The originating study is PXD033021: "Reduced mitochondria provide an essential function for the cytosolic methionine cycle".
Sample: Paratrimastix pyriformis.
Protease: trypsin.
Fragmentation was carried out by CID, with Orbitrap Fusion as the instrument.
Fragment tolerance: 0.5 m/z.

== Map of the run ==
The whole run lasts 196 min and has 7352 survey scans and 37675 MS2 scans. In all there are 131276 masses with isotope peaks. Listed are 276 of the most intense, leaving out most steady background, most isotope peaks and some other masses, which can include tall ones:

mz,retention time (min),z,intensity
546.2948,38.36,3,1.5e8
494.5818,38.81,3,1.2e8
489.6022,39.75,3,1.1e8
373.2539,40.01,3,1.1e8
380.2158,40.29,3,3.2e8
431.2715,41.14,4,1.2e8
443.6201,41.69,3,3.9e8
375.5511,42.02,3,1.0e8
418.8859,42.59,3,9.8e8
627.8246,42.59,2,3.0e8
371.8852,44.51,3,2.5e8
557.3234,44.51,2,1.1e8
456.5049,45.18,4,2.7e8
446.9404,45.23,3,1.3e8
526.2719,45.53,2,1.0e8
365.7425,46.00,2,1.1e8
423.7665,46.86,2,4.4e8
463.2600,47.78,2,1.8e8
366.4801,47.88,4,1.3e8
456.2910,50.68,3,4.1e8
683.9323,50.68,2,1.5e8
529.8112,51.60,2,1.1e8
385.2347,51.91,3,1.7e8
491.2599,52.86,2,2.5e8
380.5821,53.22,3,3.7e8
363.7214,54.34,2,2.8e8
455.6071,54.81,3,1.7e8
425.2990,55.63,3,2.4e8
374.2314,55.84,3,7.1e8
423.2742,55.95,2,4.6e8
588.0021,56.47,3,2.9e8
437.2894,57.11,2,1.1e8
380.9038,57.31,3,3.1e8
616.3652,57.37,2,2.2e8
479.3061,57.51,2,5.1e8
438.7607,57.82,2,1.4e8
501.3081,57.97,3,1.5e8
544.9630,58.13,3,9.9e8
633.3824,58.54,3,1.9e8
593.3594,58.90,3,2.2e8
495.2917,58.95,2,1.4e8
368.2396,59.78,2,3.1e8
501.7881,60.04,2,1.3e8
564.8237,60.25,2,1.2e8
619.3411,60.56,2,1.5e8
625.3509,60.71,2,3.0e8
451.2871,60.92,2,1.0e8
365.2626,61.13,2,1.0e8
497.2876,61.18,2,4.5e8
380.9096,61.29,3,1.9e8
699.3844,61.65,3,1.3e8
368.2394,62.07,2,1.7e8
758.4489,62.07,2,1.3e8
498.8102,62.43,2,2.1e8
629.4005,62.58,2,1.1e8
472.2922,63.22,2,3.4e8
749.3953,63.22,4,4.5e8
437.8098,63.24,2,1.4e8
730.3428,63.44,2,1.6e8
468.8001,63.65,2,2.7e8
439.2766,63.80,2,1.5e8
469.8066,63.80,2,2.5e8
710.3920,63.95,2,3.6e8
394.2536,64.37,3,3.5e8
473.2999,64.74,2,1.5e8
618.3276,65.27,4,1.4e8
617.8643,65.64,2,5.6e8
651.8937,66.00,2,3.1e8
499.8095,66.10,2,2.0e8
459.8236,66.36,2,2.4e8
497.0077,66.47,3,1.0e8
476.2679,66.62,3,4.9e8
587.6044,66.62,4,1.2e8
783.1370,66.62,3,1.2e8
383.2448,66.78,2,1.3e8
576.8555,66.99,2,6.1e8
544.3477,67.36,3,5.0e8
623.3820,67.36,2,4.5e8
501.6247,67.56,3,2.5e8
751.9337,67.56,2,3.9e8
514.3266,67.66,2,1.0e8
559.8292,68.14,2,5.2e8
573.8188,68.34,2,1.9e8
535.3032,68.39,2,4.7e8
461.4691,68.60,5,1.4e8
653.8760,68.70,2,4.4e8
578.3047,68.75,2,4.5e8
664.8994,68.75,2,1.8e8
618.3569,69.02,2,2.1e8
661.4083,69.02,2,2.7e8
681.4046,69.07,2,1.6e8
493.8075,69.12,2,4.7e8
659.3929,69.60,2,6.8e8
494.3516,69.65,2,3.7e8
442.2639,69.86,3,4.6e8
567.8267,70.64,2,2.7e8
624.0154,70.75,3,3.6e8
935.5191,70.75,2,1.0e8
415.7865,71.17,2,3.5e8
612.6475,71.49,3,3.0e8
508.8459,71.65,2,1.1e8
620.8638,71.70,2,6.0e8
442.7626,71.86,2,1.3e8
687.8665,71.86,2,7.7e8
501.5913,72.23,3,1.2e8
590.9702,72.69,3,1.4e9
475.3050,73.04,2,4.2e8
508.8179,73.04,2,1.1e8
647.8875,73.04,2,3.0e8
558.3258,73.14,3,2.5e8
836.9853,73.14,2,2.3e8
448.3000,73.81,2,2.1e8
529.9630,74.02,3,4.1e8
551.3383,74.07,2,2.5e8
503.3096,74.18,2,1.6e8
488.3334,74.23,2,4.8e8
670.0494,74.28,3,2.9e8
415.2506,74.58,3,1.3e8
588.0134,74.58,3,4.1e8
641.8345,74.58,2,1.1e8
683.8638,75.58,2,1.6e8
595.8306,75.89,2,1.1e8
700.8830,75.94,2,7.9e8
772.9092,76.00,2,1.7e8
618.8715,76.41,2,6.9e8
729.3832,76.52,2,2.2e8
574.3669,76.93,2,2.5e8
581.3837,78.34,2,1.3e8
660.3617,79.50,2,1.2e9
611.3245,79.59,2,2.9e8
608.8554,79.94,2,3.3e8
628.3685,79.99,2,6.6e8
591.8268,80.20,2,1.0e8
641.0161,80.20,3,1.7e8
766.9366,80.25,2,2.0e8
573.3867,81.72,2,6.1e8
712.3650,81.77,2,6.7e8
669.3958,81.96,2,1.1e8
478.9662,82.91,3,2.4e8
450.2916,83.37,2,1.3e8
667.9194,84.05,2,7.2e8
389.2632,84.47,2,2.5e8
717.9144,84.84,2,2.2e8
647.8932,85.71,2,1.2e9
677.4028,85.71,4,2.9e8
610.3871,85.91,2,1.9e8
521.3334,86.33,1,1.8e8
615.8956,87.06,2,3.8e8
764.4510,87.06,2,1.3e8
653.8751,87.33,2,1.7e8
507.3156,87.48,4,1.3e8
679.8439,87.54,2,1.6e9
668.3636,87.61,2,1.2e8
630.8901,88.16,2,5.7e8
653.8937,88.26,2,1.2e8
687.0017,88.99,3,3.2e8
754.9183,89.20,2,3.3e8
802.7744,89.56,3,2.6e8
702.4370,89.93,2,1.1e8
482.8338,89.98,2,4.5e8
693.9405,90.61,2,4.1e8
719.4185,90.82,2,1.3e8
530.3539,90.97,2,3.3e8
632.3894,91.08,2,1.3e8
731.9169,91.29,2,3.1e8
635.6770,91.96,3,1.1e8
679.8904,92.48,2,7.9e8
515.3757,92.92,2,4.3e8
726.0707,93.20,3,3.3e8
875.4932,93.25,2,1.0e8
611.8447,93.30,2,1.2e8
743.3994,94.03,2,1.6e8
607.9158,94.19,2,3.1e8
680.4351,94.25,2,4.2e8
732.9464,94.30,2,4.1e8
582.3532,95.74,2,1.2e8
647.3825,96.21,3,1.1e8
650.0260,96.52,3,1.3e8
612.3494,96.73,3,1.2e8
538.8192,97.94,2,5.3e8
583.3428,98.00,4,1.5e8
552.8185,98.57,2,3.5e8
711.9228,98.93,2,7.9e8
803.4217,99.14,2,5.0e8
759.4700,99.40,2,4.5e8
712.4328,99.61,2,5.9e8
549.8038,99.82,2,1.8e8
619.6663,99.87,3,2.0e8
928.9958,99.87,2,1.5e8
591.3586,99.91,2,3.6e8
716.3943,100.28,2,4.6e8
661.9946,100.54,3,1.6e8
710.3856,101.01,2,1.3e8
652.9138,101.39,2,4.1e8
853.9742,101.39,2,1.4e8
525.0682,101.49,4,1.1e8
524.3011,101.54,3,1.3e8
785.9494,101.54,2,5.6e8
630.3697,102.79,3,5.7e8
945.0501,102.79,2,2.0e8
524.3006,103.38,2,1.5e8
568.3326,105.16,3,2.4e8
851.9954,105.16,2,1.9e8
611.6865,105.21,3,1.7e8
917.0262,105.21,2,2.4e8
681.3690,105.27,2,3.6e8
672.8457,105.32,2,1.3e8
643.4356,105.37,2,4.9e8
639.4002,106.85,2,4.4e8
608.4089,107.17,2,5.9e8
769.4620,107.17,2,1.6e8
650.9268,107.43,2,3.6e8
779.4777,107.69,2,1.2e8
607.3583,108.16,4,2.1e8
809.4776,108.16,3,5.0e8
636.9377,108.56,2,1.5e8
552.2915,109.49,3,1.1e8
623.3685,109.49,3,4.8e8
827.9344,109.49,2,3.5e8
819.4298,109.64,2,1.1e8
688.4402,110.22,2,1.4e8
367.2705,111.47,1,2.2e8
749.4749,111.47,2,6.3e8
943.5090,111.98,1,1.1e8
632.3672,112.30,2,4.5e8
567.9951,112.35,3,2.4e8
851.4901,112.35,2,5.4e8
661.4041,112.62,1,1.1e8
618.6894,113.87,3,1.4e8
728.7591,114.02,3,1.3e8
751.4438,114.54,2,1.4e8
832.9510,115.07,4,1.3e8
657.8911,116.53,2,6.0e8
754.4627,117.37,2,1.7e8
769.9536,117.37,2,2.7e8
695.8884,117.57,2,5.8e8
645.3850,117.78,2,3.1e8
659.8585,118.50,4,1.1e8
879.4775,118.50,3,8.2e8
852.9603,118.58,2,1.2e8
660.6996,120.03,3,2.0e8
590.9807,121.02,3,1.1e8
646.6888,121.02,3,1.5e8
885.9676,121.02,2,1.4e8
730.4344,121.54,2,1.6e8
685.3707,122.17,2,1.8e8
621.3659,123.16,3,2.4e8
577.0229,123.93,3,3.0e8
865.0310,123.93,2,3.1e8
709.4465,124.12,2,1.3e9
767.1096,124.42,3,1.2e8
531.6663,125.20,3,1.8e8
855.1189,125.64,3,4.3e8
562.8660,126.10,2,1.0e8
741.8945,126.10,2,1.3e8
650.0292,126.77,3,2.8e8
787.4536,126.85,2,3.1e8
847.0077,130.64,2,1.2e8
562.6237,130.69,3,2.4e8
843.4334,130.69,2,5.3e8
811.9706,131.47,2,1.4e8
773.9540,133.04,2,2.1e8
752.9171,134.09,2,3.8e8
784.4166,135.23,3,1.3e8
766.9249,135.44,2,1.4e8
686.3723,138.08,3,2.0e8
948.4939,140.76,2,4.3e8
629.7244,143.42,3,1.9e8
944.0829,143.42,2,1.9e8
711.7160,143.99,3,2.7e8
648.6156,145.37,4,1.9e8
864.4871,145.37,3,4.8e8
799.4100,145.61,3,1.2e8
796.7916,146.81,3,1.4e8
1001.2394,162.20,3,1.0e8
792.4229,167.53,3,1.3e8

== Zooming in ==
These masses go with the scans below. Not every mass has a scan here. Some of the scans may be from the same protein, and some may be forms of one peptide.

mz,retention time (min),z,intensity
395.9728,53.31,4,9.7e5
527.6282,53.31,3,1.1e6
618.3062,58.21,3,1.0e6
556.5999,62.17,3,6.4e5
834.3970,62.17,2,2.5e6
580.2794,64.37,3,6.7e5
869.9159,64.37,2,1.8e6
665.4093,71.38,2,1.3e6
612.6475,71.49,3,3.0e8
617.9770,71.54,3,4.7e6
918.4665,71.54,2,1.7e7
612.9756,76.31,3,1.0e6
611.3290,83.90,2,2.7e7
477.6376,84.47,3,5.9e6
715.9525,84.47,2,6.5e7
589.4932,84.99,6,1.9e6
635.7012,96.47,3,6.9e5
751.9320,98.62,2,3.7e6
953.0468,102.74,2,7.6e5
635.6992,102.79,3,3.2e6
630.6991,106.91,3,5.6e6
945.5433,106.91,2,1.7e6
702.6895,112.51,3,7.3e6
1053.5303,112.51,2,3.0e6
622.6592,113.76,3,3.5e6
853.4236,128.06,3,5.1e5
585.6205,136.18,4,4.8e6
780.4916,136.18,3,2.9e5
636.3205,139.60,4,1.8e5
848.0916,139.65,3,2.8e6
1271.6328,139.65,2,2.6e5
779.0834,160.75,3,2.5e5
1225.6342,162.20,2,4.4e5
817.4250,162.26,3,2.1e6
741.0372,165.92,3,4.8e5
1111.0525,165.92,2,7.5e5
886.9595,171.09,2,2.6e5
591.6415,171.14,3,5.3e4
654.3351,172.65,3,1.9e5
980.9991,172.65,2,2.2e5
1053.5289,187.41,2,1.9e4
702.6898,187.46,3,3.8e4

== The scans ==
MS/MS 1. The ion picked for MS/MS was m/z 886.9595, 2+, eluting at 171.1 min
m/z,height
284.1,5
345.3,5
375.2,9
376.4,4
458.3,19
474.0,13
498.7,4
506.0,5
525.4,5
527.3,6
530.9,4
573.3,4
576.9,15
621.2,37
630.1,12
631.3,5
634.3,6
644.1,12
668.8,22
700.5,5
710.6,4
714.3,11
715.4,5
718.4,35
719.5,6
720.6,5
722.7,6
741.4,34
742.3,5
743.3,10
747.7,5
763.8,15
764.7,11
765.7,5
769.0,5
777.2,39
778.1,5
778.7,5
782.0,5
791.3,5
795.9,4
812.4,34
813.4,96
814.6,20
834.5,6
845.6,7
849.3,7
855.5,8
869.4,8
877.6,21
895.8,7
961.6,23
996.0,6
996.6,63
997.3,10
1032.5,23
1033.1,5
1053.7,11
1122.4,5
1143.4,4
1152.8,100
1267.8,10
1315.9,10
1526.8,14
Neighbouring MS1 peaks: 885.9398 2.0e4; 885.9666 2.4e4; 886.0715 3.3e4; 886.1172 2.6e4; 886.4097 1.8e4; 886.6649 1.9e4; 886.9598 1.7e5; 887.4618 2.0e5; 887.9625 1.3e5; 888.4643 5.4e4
Peptide: [TMT6plex]-DLPWAALGVDC[Carbamidomethyl]VVE
P(correct): 0.99
Protein: Glyceraldehyde-3-phosphate dehydrogenase (GAPDH3, A0SNX1)
Assignments: {"345.3": "b1", "458.3": "b2", "527.3": "a3", "621.2": "y5", "741.4": "b4", "742.3": "b4 13C", "777.2": "y7", "778.1": "y7 13C", "812.4": "b5", "855.5": "a6", "961.6": "y9", "996.6": "b7", "1032.5": "y10", "1053.7": "b8", "1152.8": "b9", "1267.8": "b10", "1315.9": "y12", "1526.8": "b12"}

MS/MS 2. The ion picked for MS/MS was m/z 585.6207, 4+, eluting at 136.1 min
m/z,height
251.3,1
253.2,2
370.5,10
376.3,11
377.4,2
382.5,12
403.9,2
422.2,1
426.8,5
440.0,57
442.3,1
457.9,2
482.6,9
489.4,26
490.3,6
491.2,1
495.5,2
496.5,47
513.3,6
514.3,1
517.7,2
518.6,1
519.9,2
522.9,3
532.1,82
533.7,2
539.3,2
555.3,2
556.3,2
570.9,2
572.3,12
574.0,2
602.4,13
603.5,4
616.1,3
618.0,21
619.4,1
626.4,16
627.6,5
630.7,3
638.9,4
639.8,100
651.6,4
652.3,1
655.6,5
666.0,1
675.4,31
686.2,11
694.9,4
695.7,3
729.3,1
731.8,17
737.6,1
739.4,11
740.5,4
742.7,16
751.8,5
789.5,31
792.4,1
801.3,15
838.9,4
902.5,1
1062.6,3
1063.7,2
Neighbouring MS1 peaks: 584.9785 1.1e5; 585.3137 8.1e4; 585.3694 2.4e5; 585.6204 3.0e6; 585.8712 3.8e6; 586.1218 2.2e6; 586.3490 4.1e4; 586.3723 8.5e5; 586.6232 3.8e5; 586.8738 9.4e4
Peptide: [TMT6plex]-IVAIHDLAPAASLVHLLK[TMT6plex]
P(correct): 0.99
Protein: Glyceraldehyde-3-phosphate dehydrogenase (GAPDH3, A0SNX1)
Assignments: {"370.5": "y4^2", "376.3": "y1", "377.4": "y1 13C", "382.5": "b5^2", "440.0": "b6^2", "489.4": "y2", "490.3": "y2 13C", "496.5": "b7^2", "513.3": "b3", "514.3": "b3 13C", "532.1": "b8^2", "572.3": "y14^3", "602.4": "y3", "603.5": "y3 13C", "616.1": "b10^2", "618.0": "b16^3", "626.4": "b4", "627.6": "b4 13C", "639.8": "y10^2", "651.6": "b11^2", "675.4": "y11^2", "694.9": "b12^2", "731.8": "y12^2", "739.4": "y4", "740.5": "y4 13C", "801.3": "b14^2", "1062.6": "b8", "1063.7": "b8 13C"}

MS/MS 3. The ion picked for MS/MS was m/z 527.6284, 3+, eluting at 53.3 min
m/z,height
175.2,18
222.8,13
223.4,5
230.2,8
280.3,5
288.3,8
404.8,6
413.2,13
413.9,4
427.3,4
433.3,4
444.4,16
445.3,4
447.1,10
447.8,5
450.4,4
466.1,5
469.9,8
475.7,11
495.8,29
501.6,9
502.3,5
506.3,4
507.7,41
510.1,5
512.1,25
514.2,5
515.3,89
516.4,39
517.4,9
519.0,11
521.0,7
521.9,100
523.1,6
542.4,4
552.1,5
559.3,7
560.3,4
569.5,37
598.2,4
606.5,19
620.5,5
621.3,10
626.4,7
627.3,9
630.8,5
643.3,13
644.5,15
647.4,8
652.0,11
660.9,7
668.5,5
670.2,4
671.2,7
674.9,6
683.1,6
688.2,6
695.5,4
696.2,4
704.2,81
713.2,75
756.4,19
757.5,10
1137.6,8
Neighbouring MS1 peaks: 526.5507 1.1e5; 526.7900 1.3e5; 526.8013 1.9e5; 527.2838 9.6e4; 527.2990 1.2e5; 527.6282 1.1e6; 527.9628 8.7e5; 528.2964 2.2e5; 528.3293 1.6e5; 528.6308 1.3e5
Peptide: [TMT6plex]-VADQIHEDLRR
P(correct): 0.99
Protein: Glyceraldehyde-3-phosphate dehydrogenase (GAPDH3, A0SNX1)
Assignments: {"175.2": "y1", "222.8": "y3^2", "280.3": "y4^2", "413.2": "y6^2", "427.3": "y3-NH3", "444.4": "y3", "445.3": "y3 13C", "447.1": "b6^2", "512.1": "b7^2", "515.3": "b3", "516.4": "b3 13C", "521.9": "p-H2O^3", "542.4": "y4-NH3", "559.3": "y4", "569.5": "b8^2", "627.3": "y10^2", "643.3": "b4", "704.2": "b10^2", "756.4": "b5", "757.5": "b5 13C", "1137.6": "b8"}

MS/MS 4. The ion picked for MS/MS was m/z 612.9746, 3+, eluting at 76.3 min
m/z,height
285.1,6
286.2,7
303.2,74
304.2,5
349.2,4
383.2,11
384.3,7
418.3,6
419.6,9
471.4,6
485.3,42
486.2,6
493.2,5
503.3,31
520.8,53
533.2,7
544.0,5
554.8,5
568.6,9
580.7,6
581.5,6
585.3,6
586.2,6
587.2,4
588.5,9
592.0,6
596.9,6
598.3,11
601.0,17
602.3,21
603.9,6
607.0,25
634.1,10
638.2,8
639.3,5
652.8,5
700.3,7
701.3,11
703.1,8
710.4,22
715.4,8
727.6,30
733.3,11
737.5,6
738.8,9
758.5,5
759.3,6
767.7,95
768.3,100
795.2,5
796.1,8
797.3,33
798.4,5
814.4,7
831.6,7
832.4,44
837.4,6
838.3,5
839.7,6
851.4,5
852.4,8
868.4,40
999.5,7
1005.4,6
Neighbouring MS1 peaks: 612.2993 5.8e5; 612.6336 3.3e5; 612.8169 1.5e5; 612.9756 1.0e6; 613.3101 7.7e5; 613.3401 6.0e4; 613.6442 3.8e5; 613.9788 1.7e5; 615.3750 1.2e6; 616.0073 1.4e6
Peptide: [TMT6plex]-GLMTTVHAYTN[Deamidated]DQR
P(correct): 0.99
Protein: Glyceraldehyde-3-phosphate dehydrogenase (GAPDH3, A0SNX1)
Assignments: {"285.1": "y2-H2O", "303.2": "y2", "418.3": "y3", "485.3": "b7^2", "503.3": "y8^2 or a3", "520.8": "b8^2", "533.2": "y4", "602.3": "b9^2", "607.0": "p-H2O^3", "634.1": "y5", "652.8": "b10^2", "701.3": "b11-H2O^2", "710.4": "b11^2 or y12-H2O^2", "715.4": "b5-H2O", "733.3": "b5", "768.3": "b12^2", "797.3": "y6", "798.4": "y6 13C", "814.4": "b6-H2O", "832.4": "b6", "868.4": "y7", "1005.4": "y8"}

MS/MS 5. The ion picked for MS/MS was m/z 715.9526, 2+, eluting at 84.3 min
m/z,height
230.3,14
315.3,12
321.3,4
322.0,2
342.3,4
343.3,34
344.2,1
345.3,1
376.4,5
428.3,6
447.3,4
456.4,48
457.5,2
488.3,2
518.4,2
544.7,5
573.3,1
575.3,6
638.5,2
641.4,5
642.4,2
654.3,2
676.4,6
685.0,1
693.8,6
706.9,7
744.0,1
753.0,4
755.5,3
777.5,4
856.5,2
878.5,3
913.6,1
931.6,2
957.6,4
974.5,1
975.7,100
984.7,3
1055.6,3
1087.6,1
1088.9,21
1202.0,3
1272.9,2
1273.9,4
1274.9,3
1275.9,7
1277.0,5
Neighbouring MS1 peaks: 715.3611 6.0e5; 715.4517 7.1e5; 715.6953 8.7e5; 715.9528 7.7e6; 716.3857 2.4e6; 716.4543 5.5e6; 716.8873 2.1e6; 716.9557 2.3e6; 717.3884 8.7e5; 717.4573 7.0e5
Peptide: [TMT6plex]-IIPTTTGAAK[TMT6plex]
P(correct): 0.99
Protein: Glyceraldehyde-3-phosphate dehydrogenase (GAPDH3, A0SNX1)
Assignments: {"315.3": "a1", "343.3": "b1", "376.4": "y1", "428.3": "a2", "447.3": "y2", "456.4": "b2", "457.5": "b2 13C", "518.4": "y3", "575.3": "y4", "676.4": "y5", "706.9": "p-H2O^2", "755.5": "b5", "777.5": "y6", "856.5": "b6", "878.5": "y7", "913.6": "b7", "957.6": "y8-H2O", "975.7": "y8", "984.7": "b8", "1055.6": "b9", "1088.9": "y9"}

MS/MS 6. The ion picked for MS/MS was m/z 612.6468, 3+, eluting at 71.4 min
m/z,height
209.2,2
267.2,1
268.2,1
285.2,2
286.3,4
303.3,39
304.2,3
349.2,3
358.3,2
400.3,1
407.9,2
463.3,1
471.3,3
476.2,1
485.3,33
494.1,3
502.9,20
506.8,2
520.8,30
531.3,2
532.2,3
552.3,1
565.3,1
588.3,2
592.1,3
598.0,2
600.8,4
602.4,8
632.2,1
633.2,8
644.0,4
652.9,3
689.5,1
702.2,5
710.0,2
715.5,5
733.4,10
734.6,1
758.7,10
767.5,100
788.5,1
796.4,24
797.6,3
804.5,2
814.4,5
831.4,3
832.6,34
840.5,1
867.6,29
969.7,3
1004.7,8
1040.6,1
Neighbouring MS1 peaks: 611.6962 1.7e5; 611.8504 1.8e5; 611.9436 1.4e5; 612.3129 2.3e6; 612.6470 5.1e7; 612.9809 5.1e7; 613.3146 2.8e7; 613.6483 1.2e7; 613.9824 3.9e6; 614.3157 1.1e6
Against scan 4, the neutral mass is about 0.98 Da lighter. The peaks in common include that scan's b5, b6, b7^2, b8^2, b9^2, b10^2 and y2.
Peptide: [TMT6plex]-GLMTTVHAYTNDQR
P(correct): 0.99
Protein: Glyceraldehyde-3-phosphate dehydrogenase (GAPDH3, A0SNX1)
Assignments: {"286.3": "y2-NH3", "303.3": "y2", "485.3": "b7^2", "502.9": "y8^2", "520.8": "b8^2", "532.2": "y4", "602.4": "b9^2", "633.2": "y5", "644.0": "b10-H2O^2", "652.9": "b10^2", "715.5": "b5-H2O", "733.4": "b5", "734.6": "b5 13C", "758.7": "b12-H2O^2", "767.5": "b12^2", "796.4": "y6", "797.6": "y6 13C", "814.4": "b6-H2O", "831.4": "b13^2", "832.6": "b6", "867.6": "y7", "969.7": "b7", "1040.6": "b8"}

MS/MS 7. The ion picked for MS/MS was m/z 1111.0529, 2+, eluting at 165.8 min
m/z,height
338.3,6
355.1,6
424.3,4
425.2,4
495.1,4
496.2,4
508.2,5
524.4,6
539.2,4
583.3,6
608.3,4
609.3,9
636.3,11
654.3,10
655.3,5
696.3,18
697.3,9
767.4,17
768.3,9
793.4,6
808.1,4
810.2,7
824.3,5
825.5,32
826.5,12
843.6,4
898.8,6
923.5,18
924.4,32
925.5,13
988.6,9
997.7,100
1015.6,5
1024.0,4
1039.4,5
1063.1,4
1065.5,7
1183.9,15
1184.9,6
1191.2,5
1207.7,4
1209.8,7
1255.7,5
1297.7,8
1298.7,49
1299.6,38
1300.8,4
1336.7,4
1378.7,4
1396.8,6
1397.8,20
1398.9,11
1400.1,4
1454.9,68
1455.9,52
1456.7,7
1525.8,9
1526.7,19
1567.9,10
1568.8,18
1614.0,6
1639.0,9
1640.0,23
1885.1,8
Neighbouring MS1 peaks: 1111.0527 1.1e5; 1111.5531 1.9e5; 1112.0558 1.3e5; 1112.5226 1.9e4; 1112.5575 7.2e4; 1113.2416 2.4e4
Peptide: DLPWAALGVDC[Carbamidomethyl]VVESTGIYR
P(correct): 0.99
Protein: Glyceraldehyde-3-phosphate dehydrogenase (GAPDH3, A0SNX1)
Assignments: {"338.3": "y2", "508.2": "y4", "583.3": "b5", "609.3": "y5", "636.3": "b6-H2O", "654.3": "b6", "655.3": "b6 13C", "696.3": "y6", "697.3": "y6 13C", "767.4": "b7", "768.3": "b7 13C", "825.5": "y7", "826.5": "y7 13C", "923.5": "b9", "924.4": "y8", "925.5": "y8 13C", "1183.9": "y10", "1184.9": "y10 13C", "1297.7": "b12", "1298.7": "y11", "1299.6": "y11 13C", "1378.7": "b13-H2O", "1396.8": "b13", "1397.8": "y12", "1398.9": "y12 13C", "1454.9": "y13", "1455.9": "y13 13C", "1525.8": "b14", "1567.9": "y14", "1639.0": "y15"}

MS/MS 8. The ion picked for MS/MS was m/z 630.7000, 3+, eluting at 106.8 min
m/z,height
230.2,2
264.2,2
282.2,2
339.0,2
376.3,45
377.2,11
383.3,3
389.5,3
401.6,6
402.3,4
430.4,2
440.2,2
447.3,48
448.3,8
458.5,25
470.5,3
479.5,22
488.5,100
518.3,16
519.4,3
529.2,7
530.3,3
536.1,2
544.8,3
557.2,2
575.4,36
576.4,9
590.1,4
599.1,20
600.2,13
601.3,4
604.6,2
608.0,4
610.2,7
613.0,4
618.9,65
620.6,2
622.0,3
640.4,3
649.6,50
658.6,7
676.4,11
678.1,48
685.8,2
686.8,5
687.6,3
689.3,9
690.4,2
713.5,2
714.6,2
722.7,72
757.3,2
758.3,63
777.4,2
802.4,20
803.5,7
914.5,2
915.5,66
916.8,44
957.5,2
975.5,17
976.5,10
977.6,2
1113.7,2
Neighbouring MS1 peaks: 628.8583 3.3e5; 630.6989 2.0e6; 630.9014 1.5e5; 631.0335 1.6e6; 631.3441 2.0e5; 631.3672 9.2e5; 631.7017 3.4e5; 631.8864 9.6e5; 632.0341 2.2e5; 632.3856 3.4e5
Relative to scan 5, the neutral mass is about 459.19 Da heavier. Recurring here: scan 5's y1, y2, y3, y4, y5, y6 and y8. Shifted by that mass: scan 5's b1 to 802.4 (b6 here), b2 to 915.5 (b7 here).
Peptide: [TMT6plex]-AAAMN[Deamidated]IIPTTTGAAK[TMT6plex]
P(correct): 0.90
Protein: Glyceraldehyde-3-phosphate dehydrogenase (GAPDH3, A0SNX1)
Assignments: {"376.3": "y1", "377.2": "y1 13C", "447.3": "y2", "448.3": "y2 13C", "458.5": "b7^2", "479.5": "y8-H2O^2", "488.5": "y8^2", "518.3": "y3", "519.4": "y3 13C", "544.8": "y9^2", "575.4": "y4", "576.4": "y4 13C", "599.1": "b10-H2O^2", "608.0": "b10^2", "676.4": "y5", "678.1": "b12-H2O^2", "686.8": "b12^2", "689.3": "b5", "690.4": "b5 13C", "713.5": "b13-H2O^2", "722.7": "b13^2", "758.3": "b14^2", "777.4": "y6", "802.4": "b6", "803.5": "b6 13C", "915.5": "b7", "957.5": "y8-H2O", "975.5": "y8", "976.5": "y8 13C", "1113.7": "b9"}

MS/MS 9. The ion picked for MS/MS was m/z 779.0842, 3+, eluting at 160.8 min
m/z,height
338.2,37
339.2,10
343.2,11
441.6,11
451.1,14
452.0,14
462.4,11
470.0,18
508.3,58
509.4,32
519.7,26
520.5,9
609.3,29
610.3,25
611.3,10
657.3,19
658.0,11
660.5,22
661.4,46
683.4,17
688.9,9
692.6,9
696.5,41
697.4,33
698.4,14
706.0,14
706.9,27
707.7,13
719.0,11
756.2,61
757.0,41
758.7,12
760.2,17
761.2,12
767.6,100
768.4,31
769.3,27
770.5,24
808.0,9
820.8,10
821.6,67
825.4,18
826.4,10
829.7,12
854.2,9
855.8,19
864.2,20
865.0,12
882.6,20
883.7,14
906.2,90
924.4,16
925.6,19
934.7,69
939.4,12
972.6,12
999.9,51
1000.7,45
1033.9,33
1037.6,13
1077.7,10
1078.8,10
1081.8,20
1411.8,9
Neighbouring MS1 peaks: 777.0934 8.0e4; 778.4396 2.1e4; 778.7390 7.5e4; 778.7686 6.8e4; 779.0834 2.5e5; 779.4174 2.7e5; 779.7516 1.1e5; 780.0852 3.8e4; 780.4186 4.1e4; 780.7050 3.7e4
Compared with scan 7, the neutral mass is about 114.14 Da heavier. Recurring here: scan 7's y2, y4, y5, y6, y7 and y8. Moved by the same mass: scan 7's b9 to 1037.6 (b8 here), b12 to 1411.8 (b11 here).
Peptide: [TMT6plex]-LPWAALGVDC[Carbamidomethyl]VVESTGIYR
P(correct): 0.99
Protein: Glyceraldehyde-3-phosphate dehydrogenase (GAPDH3, A0SNX1)
Assignments: {"338.2": "y2", "343.2": "b1", "451.1": "y3", "508.3": "y4", "609.3": "y5", "657.3": "b10^2", "696.5": "y6", "719.0": "y13-H2O^2", "756.2": "b12^2", "825.4": "y7", "826.4": "y7 13C", "864.2": "b14^2", "924.4": "y8", "999.9": "b17^2", "1037.6": "b8", "1411.8": "b11"}

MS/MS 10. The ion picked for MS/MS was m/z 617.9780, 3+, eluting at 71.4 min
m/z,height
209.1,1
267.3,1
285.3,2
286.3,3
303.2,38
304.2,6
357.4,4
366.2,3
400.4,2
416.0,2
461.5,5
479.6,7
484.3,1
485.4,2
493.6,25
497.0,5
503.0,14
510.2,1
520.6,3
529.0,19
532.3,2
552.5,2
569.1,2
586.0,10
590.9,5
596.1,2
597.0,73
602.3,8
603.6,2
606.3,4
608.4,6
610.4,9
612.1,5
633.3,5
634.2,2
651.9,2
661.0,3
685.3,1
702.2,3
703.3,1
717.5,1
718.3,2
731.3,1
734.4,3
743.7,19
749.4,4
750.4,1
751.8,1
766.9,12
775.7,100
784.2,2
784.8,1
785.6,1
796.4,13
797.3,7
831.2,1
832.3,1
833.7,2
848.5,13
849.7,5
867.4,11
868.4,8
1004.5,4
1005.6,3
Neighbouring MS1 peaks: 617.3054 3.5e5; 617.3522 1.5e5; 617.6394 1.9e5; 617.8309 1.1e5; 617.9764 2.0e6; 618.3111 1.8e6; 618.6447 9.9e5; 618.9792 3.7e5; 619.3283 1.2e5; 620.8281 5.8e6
Against scan 6, the neutral mass is about 15.99 Da heavier. Recurring here: that scan's y2, y4, y5, y6, y7 and y8^2. Shifted by that mass, divided by the ion's charge: that scan's b5 to 749.4, b6 to 848.5, b7^2 to 493.6, b8^2 to 529.0, b9^2 to 610.4.
Peptide: [TMT6plex]-GLM[Oxidation]TTVHAYTNDQR
P(correct): 0.99
Protein: Glyceraldehyde-3-phosphate dehydrogenase (GAPDH3, A0SNX1)
Assignments: {"303.2": "y2", "493.6": "b7^2", "503.0": "y8^2", "529.0": "b8^2", "532.3": "y4", "610.4": "b9^2", "633.3": "y5", "634.2": "y5 13C", "651.9": "b10-H2O^2", "661.0": "b10^2", "749.4": "b5", "750.4": "b5 13C", "775.7": "b12^2", "796.4": "y6", "797.3": "y6 13C", "848.5": "b6", "867.4": "y7", "1004.5": "y8"}

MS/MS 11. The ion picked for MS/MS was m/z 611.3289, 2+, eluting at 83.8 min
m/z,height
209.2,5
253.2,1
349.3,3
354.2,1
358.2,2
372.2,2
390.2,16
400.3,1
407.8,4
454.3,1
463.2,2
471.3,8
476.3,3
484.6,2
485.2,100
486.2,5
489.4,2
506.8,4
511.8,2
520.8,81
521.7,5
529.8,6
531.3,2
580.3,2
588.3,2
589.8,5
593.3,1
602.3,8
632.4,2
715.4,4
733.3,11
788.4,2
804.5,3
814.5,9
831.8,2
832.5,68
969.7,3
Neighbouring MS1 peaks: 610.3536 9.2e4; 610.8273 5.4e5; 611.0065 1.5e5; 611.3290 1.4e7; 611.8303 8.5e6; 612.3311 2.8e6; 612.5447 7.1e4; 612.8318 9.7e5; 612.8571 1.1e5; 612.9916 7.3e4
Against scan 6, the neutral mass is about 614.28 Da lighter. The peaks in common include scan 6's b5, b6, b7, b7^2 and b8^2. Moved by the same mass: scan 6's y7 to 253.2 (y2 here).
Peptide: [TMT6plex]-GLMTTVHAY
P(correct): 0.99
Protein: Glyceraldehyde-3-phosphate dehydrogenase (GAPDH3, A0SNX1)
Assignments: {"253.2": "y2", "390.2": "y3", "400.3": "b2", "471.3": "y4-H2O", "485.2": "b7^2", "489.4": "y4", "520.8": "b8^2", "531.3": "b3", "602.3": "p-H2O^2", "632.4": "b4", "715.4": "b5-H2O", "733.3": "b5", "814.5": "b6-H2O", "832.5": "b6", "969.7": "b7"}

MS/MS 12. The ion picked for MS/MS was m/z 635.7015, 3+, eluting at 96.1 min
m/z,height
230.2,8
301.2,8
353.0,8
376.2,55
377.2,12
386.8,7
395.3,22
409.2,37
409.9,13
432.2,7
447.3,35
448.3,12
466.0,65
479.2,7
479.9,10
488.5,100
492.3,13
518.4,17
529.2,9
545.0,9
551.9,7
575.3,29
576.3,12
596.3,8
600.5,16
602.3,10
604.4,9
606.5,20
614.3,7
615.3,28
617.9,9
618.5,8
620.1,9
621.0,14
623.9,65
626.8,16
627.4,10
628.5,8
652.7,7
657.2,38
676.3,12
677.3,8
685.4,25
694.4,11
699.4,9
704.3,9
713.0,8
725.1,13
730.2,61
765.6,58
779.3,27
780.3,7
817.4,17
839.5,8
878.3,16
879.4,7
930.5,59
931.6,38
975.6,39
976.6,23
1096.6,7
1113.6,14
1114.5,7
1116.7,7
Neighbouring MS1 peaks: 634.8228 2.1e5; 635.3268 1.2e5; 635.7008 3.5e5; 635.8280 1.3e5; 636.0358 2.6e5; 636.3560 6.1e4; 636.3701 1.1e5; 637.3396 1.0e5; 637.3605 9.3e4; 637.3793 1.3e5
Relative to scan 8, this peptide measures about 15.00 Da heavier. Shared peaks include that scan's y1, y2, y3, y4, y8, y8^2 and y9^2. Shifted by that mass, divided by the ion's charge: scan 8's b5 to 704.3, b6 to 817.4, b7 to 930.5, b7^2 to 466.0, b10^2 to 615.3.
Peptide: [TMT6plex]-AAAM[Oxidation]NIIPTTTGAAK[TMT6plex]
P(correct): 0.99
Protein: Glyceraldehyde-3-phosphate dehydrogenase (GAPDH3, A0SNX1)
Assignments: {"301.2": "b1", "376.2": "y1", "377.2": "y1 13C", "409.2": "b6^2", "447.3": "y2", "448.3": "y2 13C", "466.0": "b7^2", "479.2": "y8-H2O^2", "488.5": "y8^2", "518.4": "y3", "545.0": "y9^2", "575.3": "y4", "576.3": "y4 13C", "606.5": "b10-H2O^2", "615.3": "b10^2", "676.3": "y5 or a5", "685.4": "b12-H2O^2", "694.4": "b12^2", "704.3": "b5", "730.2": "b13^2", "765.6": "b14^2", "817.4": "b6", "878.3": "y7", "879.4": "y7 13C", "930.5": "b7", "931.6": "b7 13C", "975.6": "y8", "976.6": "y8 13C"}

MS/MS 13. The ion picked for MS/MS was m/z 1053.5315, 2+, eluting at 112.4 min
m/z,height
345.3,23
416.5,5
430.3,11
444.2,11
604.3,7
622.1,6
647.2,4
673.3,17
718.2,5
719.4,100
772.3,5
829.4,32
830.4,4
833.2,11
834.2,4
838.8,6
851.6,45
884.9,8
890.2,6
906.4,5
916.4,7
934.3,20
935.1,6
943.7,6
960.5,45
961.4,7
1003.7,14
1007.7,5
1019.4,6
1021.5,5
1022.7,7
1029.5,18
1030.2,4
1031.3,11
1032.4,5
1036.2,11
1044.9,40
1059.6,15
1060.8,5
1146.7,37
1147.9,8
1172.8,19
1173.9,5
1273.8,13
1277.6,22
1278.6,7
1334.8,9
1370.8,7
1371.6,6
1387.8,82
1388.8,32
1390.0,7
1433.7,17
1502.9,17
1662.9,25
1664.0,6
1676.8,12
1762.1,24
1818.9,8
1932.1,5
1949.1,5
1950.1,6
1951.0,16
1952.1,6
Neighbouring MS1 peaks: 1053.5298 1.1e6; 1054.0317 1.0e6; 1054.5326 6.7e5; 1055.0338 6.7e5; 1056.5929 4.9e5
Peptide: [TMT6plex]-DVC[Carbamidomethyl]DNTIVMGVNEAALR
P(correct): 0.99
Protein: Glyceraldehyde-3-phosphate dehydrogenase (GAPDH3, A0SNX1)
Assignments: {"345.3": "b1", "416.5": "a2", "430.3": "y4", "444.2": "b2", "604.3": "b3", "673.3": "y6", "719.4": "b4", "772.3": "y7", "829.4": "y8", "830.4": "y8 13C", "833.2": "b5", "834.2": "b5 13C", "906.4": "a6", "916.4": "b6-H2O", "934.3": "b6", "960.5": "y9", "961.4": "y9 13C", "1019.4": "a7", "1029.5": "b7-H2O", "1044.9": "p-H2O^2", "1059.6": "y10", "1060.8": "y10 13C", "1146.7": "b8", "1172.8": "y11", "1173.9": "y11 13C", "1273.8": "y12", "1277.6": "b9", "1278.6": "b9 13C", "1334.8": "b10", "1370.8": "y13-NH3", "1371.6": "y13-NH3 13C", "1387.8": "y13", "1388.8": "y13 13C", "1433.7": "b11", "1502.9": "y14", "1662.9": "y15", "1664.0": "y15 13C", "1676.8": "b13", "1762.1": "y16", "1818.9": "b15", "1932.1": "b16"}

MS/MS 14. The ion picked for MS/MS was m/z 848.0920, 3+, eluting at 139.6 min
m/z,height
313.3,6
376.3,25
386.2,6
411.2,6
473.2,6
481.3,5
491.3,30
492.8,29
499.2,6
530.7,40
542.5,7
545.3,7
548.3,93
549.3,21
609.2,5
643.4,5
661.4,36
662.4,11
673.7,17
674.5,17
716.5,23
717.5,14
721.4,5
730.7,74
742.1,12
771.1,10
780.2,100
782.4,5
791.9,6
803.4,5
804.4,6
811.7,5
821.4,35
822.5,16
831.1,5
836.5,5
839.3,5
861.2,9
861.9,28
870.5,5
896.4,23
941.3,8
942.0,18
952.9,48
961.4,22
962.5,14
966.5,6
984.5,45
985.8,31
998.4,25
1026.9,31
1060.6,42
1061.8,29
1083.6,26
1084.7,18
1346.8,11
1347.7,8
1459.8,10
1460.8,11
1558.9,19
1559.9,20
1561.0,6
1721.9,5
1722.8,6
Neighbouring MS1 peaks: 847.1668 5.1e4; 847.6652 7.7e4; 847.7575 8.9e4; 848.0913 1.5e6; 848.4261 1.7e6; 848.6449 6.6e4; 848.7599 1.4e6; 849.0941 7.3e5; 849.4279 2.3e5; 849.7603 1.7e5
Peptide: [TMT6plex]-EADGN[Deamidated]MLVGNDIVYC[Carbamidomethyl]LGDK[TMT6plex]
P(correct): 0.90
Protein: Glyceraldehyde-3-phosphate dehydrogenase (GAPDH3, A0SNX1)
Assignments: {"376.3": "y1", "411.2": "y5^2", "473.2": "y2-H2O", "481.3": "b7^2", "491.3": "y2", "492.8": "y6^2", "530.7": "b8^2", "542.5": "y7^2", "545.3": "b3", "548.3": "y3", "549.3": "y3 13C", "643.4": "y4-H2O", "661.4": "y4", "662.4": "y4 13C", "673.7": "b11^2", "721.4": "b12-H2O^2", "730.7": "b12^2", "742.1": "y11^2", "771.1": "b13-H2O^2", "780.2": "b13^2", "782.4": "y12-H2O^2", "803.4": "y5-H2O", "804.4": "y5-NH3", "821.4": "y5", "822.5": "y5 13C", "861.2": "b14^2", "941.3": "b15^2", "961.4": "b7", "962.5": "b7 13C", "966.5": "y6-H2O", "984.5": "y6", "998.4": "b16^2", "1026.9": "b17^2", "1060.6": "b8", "1061.8": "b8 13C", "1083.6": "y7", "1084.7": "y7 13C", "1558.9": "b13", "1559.9": "b13 13C", "1721.9": "b14", "1722.8": "b14 13C"}

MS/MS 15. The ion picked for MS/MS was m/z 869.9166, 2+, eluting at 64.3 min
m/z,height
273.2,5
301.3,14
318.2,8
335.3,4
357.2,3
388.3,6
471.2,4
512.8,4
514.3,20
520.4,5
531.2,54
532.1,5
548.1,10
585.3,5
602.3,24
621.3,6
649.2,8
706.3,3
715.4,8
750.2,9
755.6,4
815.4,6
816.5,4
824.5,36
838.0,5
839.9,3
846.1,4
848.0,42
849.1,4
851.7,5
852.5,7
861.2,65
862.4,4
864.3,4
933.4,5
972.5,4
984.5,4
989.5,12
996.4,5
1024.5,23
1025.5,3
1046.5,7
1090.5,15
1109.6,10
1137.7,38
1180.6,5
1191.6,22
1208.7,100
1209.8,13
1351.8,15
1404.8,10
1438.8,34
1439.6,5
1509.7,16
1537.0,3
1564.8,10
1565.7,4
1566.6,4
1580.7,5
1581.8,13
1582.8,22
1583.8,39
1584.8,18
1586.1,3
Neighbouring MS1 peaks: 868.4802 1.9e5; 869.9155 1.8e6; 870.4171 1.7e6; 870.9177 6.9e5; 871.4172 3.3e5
Peptide: [TMT6plex]-ASC[Carbamidomethyl]TTNC[Carbamidomethyl]LAPVC[Carbamidomethyl]R
P(correct): 0.99
Protein: Glyceraldehyde-3-phosphate dehydrogenase (GAPDH3, A0SNX1)
Assignments: {"273.2": "a1", "301.3": "b1", "318.2": "y2-NH3", "335.3": "y2", "388.3": "b2", "514.3": "y4-NH3", "520.4": "a3", "531.2": "y4", "532.1": "y4 13C", "585.3": "y5-NH3", "602.3": "y5", "621.3": "a4", "649.2": "b4", "715.4": "y6", "861.2": "p-H2O^2", "972.5": "y8-NH3", "989.5": "y8", "996.4": "a7", "1024.5": "b7", "1025.5": "b7 13C", "1090.5": "y9", "1109.6": "a8", "1137.7": "b8", "1180.6": "a9", "1191.6": "y10", "1208.7": "b9", "1209.8": "b9 13C", "1351.8": "y11", "1404.8": "b11", "1438.8": "y12", "1439.6": "y12 13C", "1564.8": "b12", "1565.7": "b12 13C"}

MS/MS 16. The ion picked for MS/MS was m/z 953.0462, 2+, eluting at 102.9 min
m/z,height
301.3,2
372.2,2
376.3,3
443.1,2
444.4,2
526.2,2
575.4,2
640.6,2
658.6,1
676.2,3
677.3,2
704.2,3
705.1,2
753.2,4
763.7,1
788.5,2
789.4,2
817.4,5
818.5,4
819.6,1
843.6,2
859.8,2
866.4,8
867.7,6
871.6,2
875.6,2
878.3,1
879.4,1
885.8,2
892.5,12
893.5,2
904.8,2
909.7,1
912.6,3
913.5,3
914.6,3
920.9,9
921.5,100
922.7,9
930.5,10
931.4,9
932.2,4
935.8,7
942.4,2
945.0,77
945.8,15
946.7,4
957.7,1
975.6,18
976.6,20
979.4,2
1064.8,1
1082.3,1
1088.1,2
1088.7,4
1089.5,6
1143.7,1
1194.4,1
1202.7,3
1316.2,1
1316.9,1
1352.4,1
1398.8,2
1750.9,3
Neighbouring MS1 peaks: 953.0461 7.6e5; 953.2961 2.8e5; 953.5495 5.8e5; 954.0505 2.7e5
The same neutral mass as scan 12, in a different charge state, but 7 min later. Recurring here: that scan's b5, b6, b7, y1, y4 and y8.
Peptide: [TMT6plex]-AAAM[Oxidation]NIIPTTTGAAK[TMT6plex]
P(correct): 0.99
Protein: Glyceraldehyde-3-phosphate dehydrogenase (GAPDH3, A0SNX1)
Assignments: {"372.2": "b2", "376.3": "y1", "575.4": "y4", "704.2": "b5", "705.1": "b5 13C", "817.4": "b6", "930.5": "b7", "945.0": "p-NH3^2", "975.6": "y8", "1088.7": "y9"}

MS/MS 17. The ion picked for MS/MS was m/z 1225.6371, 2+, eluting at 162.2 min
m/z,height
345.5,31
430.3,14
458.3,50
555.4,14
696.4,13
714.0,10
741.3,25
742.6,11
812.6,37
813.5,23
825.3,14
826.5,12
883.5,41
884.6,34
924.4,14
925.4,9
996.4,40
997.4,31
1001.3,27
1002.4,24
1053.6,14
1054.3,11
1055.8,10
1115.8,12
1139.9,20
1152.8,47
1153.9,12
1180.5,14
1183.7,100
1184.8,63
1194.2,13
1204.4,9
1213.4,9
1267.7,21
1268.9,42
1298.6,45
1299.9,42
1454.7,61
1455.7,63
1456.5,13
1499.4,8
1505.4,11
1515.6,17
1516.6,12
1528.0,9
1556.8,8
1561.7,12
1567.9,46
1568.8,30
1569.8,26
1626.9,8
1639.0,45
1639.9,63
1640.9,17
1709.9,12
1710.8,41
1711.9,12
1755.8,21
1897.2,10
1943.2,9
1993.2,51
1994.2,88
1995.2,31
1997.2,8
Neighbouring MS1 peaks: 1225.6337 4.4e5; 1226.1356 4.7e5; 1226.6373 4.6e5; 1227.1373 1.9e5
Relative to scan 7, the neutral mass is about 229.17 Da heavier. Recurring here: that scan's y6, y7, y8, y10, y11, y13, y14 and y15. Moved by the same mass: scan 7's b5 to 812.6, b6 to 883.5, b9 to 1152.8.
Peptide: [TMT6plex]-DLPWAALGVDC[Carbamidomethyl]VVESTGIYR
P(correct): 0.99
Protein: Glyceraldehyde-3-phosphate dehydrogenase (GAPDH3, A0SNX1)
Assignments: {"345.5": "b1", "430.3": "a2", "458.3": "b2", "555.4": "b3", "696.4": "y6", "741.3": "b4", "812.6": "b5", "813.5": "b5 13C", "825.3": "y7", "883.5": "b6", "924.4": "y8", "925.4": "y8 13C", "1053.6": "b8", "1152.8": "b9", "1153.9": "b9 13C", "1183.7": "y10", "1184.8": "y10 13C", "1267.7": "b10", "1298.6": "y11", "1454.7": "y13", "1455.7": "y13 13C", "1567.9": "y14", "1568.8": "y14 13C", "1639.0": "y15", "1709.9": "y16", "1943.2": "b16", "1993.2": "y18"}

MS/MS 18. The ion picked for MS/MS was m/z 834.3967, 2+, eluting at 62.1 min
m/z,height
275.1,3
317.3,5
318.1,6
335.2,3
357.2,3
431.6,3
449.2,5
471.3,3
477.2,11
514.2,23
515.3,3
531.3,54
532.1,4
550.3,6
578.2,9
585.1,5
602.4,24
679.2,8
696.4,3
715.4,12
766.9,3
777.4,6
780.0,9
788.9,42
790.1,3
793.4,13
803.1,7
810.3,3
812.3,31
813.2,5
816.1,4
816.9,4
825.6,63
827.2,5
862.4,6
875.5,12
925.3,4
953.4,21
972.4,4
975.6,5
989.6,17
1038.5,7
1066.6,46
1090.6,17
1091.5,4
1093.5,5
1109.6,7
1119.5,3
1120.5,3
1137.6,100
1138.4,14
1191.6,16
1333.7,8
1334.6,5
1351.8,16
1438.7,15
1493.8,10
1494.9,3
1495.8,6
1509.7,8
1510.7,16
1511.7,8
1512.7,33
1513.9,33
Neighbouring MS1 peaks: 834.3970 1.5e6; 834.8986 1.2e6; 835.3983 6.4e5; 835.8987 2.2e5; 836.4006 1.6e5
Relative to scan 15, the neutral mass is about 71.04 Da lighter. Shared peaks include that scan's y2, y4, y5, y6, y8, y9, y10 and y11. Shifted by that mass: scan 15's b2 to 317.3 (b1 here), b4 to 578.2 (b3 here), b7 to 953.4 (b6 here), b8 to 1066.6 (b7 here), b9 to 1137.6 (b8 here).
Peptide: [TMT6plex]-SC[Carbamidomethyl]TTNC[Carbamidomethyl]LAPVC[Carbamidomethyl]R
P(correct): 0.99
Protein: Glyceraldehyde-3-phosphate dehydrogenase (GAPDH3, A0SNX1)
Assignments: {"317.3": "b1", "318.1": "y2-NH3", "335.2": "y2", "449.2": "a2", "477.2": "b2", "514.2": "y4-NH3", "515.3": "y4-NH3 13C", "531.3": "y4", "532.1": "y4 13C", "550.3": "a3", "578.2": "b3", "602.4": "y5", "679.2": "b4", "715.4": "y6", "793.4": "b5", "825.6": "p-H2O^2", "875.5": "y7", "953.4": "b6", "989.6": "y8", "1038.5": "a7", "1066.6": "b7", "1090.6": "y9", "1091.5": "y9 13C", "1109.6": "a8", "1119.5": "b8-H2O", "1137.6": "b8", "1138.4": "b8 13C", "1191.6": "y10", "1351.8": "y11", "1493.8": "b11", "1494.9": "b11 13C"}

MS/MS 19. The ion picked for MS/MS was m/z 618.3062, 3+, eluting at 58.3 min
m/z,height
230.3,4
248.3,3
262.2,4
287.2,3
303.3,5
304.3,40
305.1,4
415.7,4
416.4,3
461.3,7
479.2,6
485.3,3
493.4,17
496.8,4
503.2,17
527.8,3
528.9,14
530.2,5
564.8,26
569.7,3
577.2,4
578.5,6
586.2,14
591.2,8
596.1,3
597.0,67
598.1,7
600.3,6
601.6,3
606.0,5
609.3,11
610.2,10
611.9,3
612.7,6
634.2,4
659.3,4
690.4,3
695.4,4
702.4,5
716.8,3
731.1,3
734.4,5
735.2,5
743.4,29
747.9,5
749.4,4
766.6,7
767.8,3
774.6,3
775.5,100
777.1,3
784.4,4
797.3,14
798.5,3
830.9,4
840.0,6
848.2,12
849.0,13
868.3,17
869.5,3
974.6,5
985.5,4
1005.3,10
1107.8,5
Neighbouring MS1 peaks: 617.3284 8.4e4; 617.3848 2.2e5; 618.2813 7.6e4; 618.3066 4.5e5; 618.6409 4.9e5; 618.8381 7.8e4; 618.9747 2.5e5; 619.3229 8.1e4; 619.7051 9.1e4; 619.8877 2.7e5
Against scan 10, this peptide measures about 0.98 Da heavier. Recurring here: that scan's b5, b6, b7^2, b8^2, b12^2 and y8^2.
Peptide: [TMT6plex]-GLM[Oxidation]TTVHAYTNDQ[Deamidated]R
P(correct): 0.85
Alternatives: [TMT6plex]-GLM[Oxidation]TTVHAYTN[Deamidated]DQR, probability 0.10
Same sequence; the site is what is uncertain.
Protein: Glyceraldehyde-3-phosphate dehydrogenase (GAPDH3, A0SNX1)
Assignments, assuming the first: {"304.3": "y2", "493.4": "b7^2", "503.2": "y8^2", "528.9": "b8^2", "634.2": "y5", "749.4": "b5", "775.5": "b12^2", "797.3": "y6", "798.5": "y6 13C", "840.0": "b13^2", "848.2": "b6", "868.3": "y7", "869.5": "y7 13C", "985.5": "b7", "1005.3": "y8"}

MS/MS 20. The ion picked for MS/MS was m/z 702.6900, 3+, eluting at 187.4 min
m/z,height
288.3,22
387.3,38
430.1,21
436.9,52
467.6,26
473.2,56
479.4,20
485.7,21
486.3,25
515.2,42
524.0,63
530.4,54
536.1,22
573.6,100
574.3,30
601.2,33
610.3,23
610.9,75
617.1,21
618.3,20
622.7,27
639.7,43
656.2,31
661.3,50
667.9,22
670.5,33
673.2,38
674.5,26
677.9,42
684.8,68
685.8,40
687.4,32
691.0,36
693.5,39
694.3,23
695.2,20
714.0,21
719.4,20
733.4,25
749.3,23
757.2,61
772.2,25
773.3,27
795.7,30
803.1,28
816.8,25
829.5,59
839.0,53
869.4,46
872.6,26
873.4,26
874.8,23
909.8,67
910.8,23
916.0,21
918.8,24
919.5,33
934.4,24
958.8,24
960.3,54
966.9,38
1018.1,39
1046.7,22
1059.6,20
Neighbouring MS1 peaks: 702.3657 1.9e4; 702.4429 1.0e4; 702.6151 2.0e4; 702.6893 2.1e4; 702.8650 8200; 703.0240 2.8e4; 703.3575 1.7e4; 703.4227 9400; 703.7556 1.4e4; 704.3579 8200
Same neutral mass as scan 13, in a different charge state, but 75 min later. The peaks in common include scan 13's b4, b6, y4, y6, y7, y8, y9 and y10.
Peptide: [TMT6plex]-DVC[Carbamidomethyl]DNTIVMGVNEAALR
P(correct): 0.99
Protein: Glyceraldehyde-3-phosphate dehydrogenase (GAPDH3, A0SNX1)
Assignments: {"288.3": "y2", "430.1": "y4", "530.4": "y10^2", "573.6": "b8^2", "639.7": "b9^2", "667.9": "b10^2", "673.2": "y6", "719.4": "b4", "772.2": "y7", "829.5": "y8", "839.0": "b13^2", "874.8": "b14^2", "909.8": "b15^2", "934.4": "b6", "960.3": "y9", "966.9": "b16^2", "1059.6": "y10"}

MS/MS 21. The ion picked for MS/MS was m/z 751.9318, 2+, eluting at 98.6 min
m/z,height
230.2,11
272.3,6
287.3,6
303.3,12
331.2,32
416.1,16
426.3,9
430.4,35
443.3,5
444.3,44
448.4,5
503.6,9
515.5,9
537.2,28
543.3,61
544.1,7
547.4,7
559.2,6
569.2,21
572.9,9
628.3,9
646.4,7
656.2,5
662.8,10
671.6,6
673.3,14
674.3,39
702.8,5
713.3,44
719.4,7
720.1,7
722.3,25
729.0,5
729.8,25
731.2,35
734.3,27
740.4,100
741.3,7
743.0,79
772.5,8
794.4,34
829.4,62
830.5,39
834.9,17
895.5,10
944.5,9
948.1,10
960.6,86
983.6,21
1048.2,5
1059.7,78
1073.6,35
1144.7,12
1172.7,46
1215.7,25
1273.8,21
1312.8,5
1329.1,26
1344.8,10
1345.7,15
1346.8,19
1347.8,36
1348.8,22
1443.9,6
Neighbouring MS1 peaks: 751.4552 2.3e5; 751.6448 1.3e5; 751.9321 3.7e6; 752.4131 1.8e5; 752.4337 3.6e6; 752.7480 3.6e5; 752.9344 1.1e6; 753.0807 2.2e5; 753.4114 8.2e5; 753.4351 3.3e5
Compared with scan 20, this peptide measures about 603.20 Da lighter. Recurring here: scan 20's y4, y6, y7, y8, y9 and y10. Moved by the same mass: that scan's b6 to 331.2 (b1 here).
Peptide: [TMT6plex]-TIVMGVNEAALR
P(correct): 0.99
Protein: Glyceraldehyde-3-phosphate dehydrogenase (GAPDH3, A0SNX1)
Assignments: {"303.3": "a1", "331.2": "b1", "416.1": "a2", "426.3": "b2-H2O", "430.4": "y4", "444.3": "b2", "515.5": "a3", "543.3": "b3", "544.1": "b3 13C", "559.2": "y5", "646.4": "a4", "673.3": "y6", "674.3": "b4", "713.3": "b5-H2O", "731.2": "b5", "743.0": "p-H2O^2", "772.5": "y7", "829.4": "y8", "944.5": "b7", "960.6": "y9", "1059.7": "y10", "1073.6": "b8", "1144.7": "b9", "1172.7": "y11", "1215.7": "b10"}

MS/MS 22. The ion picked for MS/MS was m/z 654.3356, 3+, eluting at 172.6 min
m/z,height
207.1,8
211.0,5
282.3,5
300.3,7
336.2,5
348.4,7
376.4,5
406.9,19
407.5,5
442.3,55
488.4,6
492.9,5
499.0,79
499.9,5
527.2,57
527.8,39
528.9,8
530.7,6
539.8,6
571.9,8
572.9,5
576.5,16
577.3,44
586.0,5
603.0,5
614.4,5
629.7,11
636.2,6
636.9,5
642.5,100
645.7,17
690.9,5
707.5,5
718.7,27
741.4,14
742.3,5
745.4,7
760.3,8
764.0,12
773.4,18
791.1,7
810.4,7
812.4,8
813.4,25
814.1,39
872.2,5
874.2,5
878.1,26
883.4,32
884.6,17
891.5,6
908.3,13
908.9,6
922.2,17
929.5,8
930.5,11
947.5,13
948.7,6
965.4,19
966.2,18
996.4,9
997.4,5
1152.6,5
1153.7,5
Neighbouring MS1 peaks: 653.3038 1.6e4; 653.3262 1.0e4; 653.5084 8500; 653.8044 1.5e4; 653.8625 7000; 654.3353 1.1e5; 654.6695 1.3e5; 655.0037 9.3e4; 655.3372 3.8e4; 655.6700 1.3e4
Compared with scan 1, the neutral mass is about 188.08 Da heavier. Recurring here: scan 1's b4, b5, b7 and b9. Moved by the same mass: that scan's y7 to 965.4 (y9 here).
Peptide: [TMT6plex]-DLPWAALGVDC[Carbamidomethyl]VVEST
P(correct): 0.90
Protein: Glyceraldehyde-3-phosphate dehydrogenase (GAPDH3, A0SNX1)
Assignments: {"207.1": "y2", "336.2": "y3", "406.9": "b5^2", "442.3": "b6^2", "499.0": "b7^2", "527.2": "b8^2 or a3", "577.3": "b9^2", "741.4": "b4", "742.3": "b4 13C", "764.0": "b12^2", "812.4": "b5", "813.4": "b13^2", "878.1": "b14^2", "883.4": "b6", "908.3": "y8", "947.5": "y9-H2O", "965.4": "y9", "996.4": "b7", "997.4": "b7 13C", "1152.6": "b9"}

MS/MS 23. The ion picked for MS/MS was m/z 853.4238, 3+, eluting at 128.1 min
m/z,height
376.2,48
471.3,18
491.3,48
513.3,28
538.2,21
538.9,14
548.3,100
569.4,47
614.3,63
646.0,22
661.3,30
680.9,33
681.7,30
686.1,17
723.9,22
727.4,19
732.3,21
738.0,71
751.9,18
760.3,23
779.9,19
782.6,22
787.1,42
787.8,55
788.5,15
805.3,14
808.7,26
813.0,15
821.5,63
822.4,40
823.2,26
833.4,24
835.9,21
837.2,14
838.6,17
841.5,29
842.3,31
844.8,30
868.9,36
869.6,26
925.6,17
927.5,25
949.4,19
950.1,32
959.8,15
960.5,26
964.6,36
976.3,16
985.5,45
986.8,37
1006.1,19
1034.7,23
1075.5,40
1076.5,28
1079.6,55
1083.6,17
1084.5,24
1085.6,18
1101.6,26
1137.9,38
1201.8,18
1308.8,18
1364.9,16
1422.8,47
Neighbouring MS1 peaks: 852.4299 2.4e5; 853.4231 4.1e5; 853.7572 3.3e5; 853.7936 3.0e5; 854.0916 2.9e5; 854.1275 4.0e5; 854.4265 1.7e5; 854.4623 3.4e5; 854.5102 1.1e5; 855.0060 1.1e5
Peptide: [TMT6plex]-EADGNM[Oxidation]LVGN[Deamidated]DIVYC[Carbamidomethyl]LGDK[TMT6plex]
P(correct): 0.40
Alternatives: [TMT6plex]-EADGN[Deamidated]M[Oxidation]LVGNDIVYC[Carbamidomethyl]LGDK[TMT6plex], probability 0.20
Same sequence; the site is what is uncertain.
Protein: Glyceraldehyde-3-phosphate dehydrogenase (GAPDH3, A0SNX1), if the peptide is right
Assignments, assuming the first: {"376.2": "y1", "491.3": "y2", "548.3": "y3", "661.3": "y4", "787.8": "b13^2", "821.5": "y5", "822.4": "y5 13C", "869.6": "b14^2", "949.4": "b15^2", "976.3": "b7", "1006.1": "b16^2", "1034.7": "b17^2", "1075.5": "b8", "1076.5": "b8 13C", "1083.6": "y7"}

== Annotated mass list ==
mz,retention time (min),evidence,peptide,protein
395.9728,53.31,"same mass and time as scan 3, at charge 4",[TMT6plex]-VADQIHEDLRR,GAPDH3
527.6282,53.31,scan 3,[TMT6plex]-VADQIHEDLRR,GAPDH3
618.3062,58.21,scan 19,[TMT6plex]-GLM[Oxidation]TTVHAYTNDQ[Deamidated]R (site uncertain),GAPDH3
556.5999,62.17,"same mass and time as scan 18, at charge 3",[TMT6plex]-SC[Carbamidomethyl]TTNC[Carbamidomethyl]LAPVC[Carbamidomethyl]R,GAPDH3
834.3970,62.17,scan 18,[TMT6plex]-SC[Carbamidomethyl]TTNC[Carbamidomethyl]LAPVC[Carbamidomethyl]R,GAPDH3
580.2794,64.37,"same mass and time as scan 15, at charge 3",[TMT6plex]-ASC[Carbamidomethyl]TTNC[Carbamidomethyl]LAPVC[Carbamidomethyl]R,GAPDH3
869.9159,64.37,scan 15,[TMT6plex]-ASC[Carbamidomethyl]TTNC[Carbamidomethyl]LAPVC[Carbamidomethyl]R,GAPDH3
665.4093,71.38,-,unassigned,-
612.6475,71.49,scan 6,[TMT6plex]-GLMTTVHAYTNDQR,GAPDH3
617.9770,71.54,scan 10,[TMT6plex]-GLM[Oxidation]TTVHAYTNDQR,GAPDH3
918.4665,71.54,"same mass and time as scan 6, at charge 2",[TMT6plex]-GLMTTVHAYTNDQR,GAPDH3
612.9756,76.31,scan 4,[TMT6plex]-GLMTTVHAYTN[Deamidated]DQR,GAPDH3
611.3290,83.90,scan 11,[TMT6plex]-GLMTTVHAY,GAPDH3
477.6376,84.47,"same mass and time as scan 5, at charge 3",[TMT6plex]-IIPTTTGAAK[TMT6plex],GAPDH3
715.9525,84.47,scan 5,[TMT6plex]-IIPTTTGAAK[TMT6plex],GAPDH3
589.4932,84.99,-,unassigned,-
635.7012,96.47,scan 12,[TMT6plex]-AAAM[Oxidation]NIIPTTTGAAK[TMT6plex],GAPDH3
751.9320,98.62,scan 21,[TMT6plex]-TIVMGVNEAALR,GAPDH3
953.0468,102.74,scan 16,[TMT6plex]-AAAM[Oxidation]NIIPTTTGAAK[TMT6plex],GAPDH3
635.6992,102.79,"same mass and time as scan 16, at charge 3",[TMT6plex]-AAAM[Oxidation]NIIPTTTGAAK[TMT6plex],GAPDH3
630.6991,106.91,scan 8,[TMT6plex]-AAAMN[Deamidated]IIPTTTGAAK[TMT6plex],GAPDH3
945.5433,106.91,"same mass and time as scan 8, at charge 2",[TMT6plex]-AAAMN[Deamidated]IIPTTTGAAK[TMT6plex],GAPDH3
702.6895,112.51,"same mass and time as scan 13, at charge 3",[TMT6plex]-DVC[Carbamidomethyl]DNTIVMGVNEAALR,GAPDH3
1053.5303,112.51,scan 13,[TMT6plex]-DVC[Carbamidomethyl]DNTIVMGVNEAALR,GAPDH3
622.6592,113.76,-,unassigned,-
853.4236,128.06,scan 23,[TMT6plex]-EADGNM[Oxidation]LVGN[Deamidated]DIVYC[Carbamidomethyl]LGDK[TMT6plex] (only a guess),"GAPDH3, if the peptide is right"
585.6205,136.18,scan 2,[TMT6plex]-IVAIHDLAPAASLVHLLK[TMT6plex],GAPDH3
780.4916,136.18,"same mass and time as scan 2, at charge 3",[TMT6plex]-IVAIHDLAPAASLVHLLK[TMT6plex],GAPDH3
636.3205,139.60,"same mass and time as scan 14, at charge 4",[TMT6plex]-EADGN[Deamidated]MLVGNDIVYC[Carbamidomethyl]LGDK[TMT6plex],GAPDH3
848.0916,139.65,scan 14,[TMT6plex]-EADGN[Deamidated]MLVGNDIVYC[Carbamidomethyl]LGDK[TMT6plex],GAPDH3
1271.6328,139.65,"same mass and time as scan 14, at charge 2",[TMT6plex]-EADGN[Deamidated]MLVGNDIVYC[Carbamidomethyl]LGDK[TMT6plex],GAPDH3
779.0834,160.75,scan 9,[TMT6plex]-LPWAALGVDC[Carbamidomethyl]VVESTGIYR,GAPDH3
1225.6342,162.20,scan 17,[TMT6plex]-DLPWAALGVDC[Carbamidomethyl]VVESTGIYR,GAPDH3
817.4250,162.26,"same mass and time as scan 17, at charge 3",[TMT6plex]-DLPWAALGVDC[Carbamidomethyl]VVESTGIYR,GAPDH3
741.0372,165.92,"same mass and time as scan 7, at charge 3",DLPWAALGVDC[Carbamidomethyl]VVESTGIYR,GAPDH3
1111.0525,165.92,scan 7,DLPWAALGVDC[Carbamidomethyl]VVESTGIYR,GAPDH3
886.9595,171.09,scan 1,[TMT6plex]-DLPWAALGVDC[Carbamidomethyl]VVE,GAPDH3
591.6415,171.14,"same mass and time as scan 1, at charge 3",[TMT6plex]-DLPWAALGVDC[Carbamidomethyl]VVE,GAPDH3
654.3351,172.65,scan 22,[TMT6plex]-DLPWAALGVDC[Carbamidomethyl]VVEST,GAPDH3
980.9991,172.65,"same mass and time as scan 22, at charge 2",[TMT6plex]-DLPWAALGVDC[Carbamidomethyl]VVEST,GAPDH3
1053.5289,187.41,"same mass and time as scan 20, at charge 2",[TMT6plex]-DVC[Carbamidomethyl]DNTIVMGVNEAALR,GAPDH3
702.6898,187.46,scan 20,[TMT6plex]-DVC[Carbamidomethyl]DNTIVMGVNEAALR,GAPDH3

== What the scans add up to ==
- Scans 1, 2, 3, 4, 5, 6, 7, 8, 9, 10, 11, 12, 13, 14, 15, 16, 17, 18, 19, 20, 21 and 22: 15 peptides of Glyceraldehyde-3-phosphate dehydrogenase (GAPDH3, A0SNX1). These scans cover residues 36-53, 69-87, 92-111, 140-156, 165-177, 188-212 and 215-229 of its 351 residues. Scan 23 may belong here too.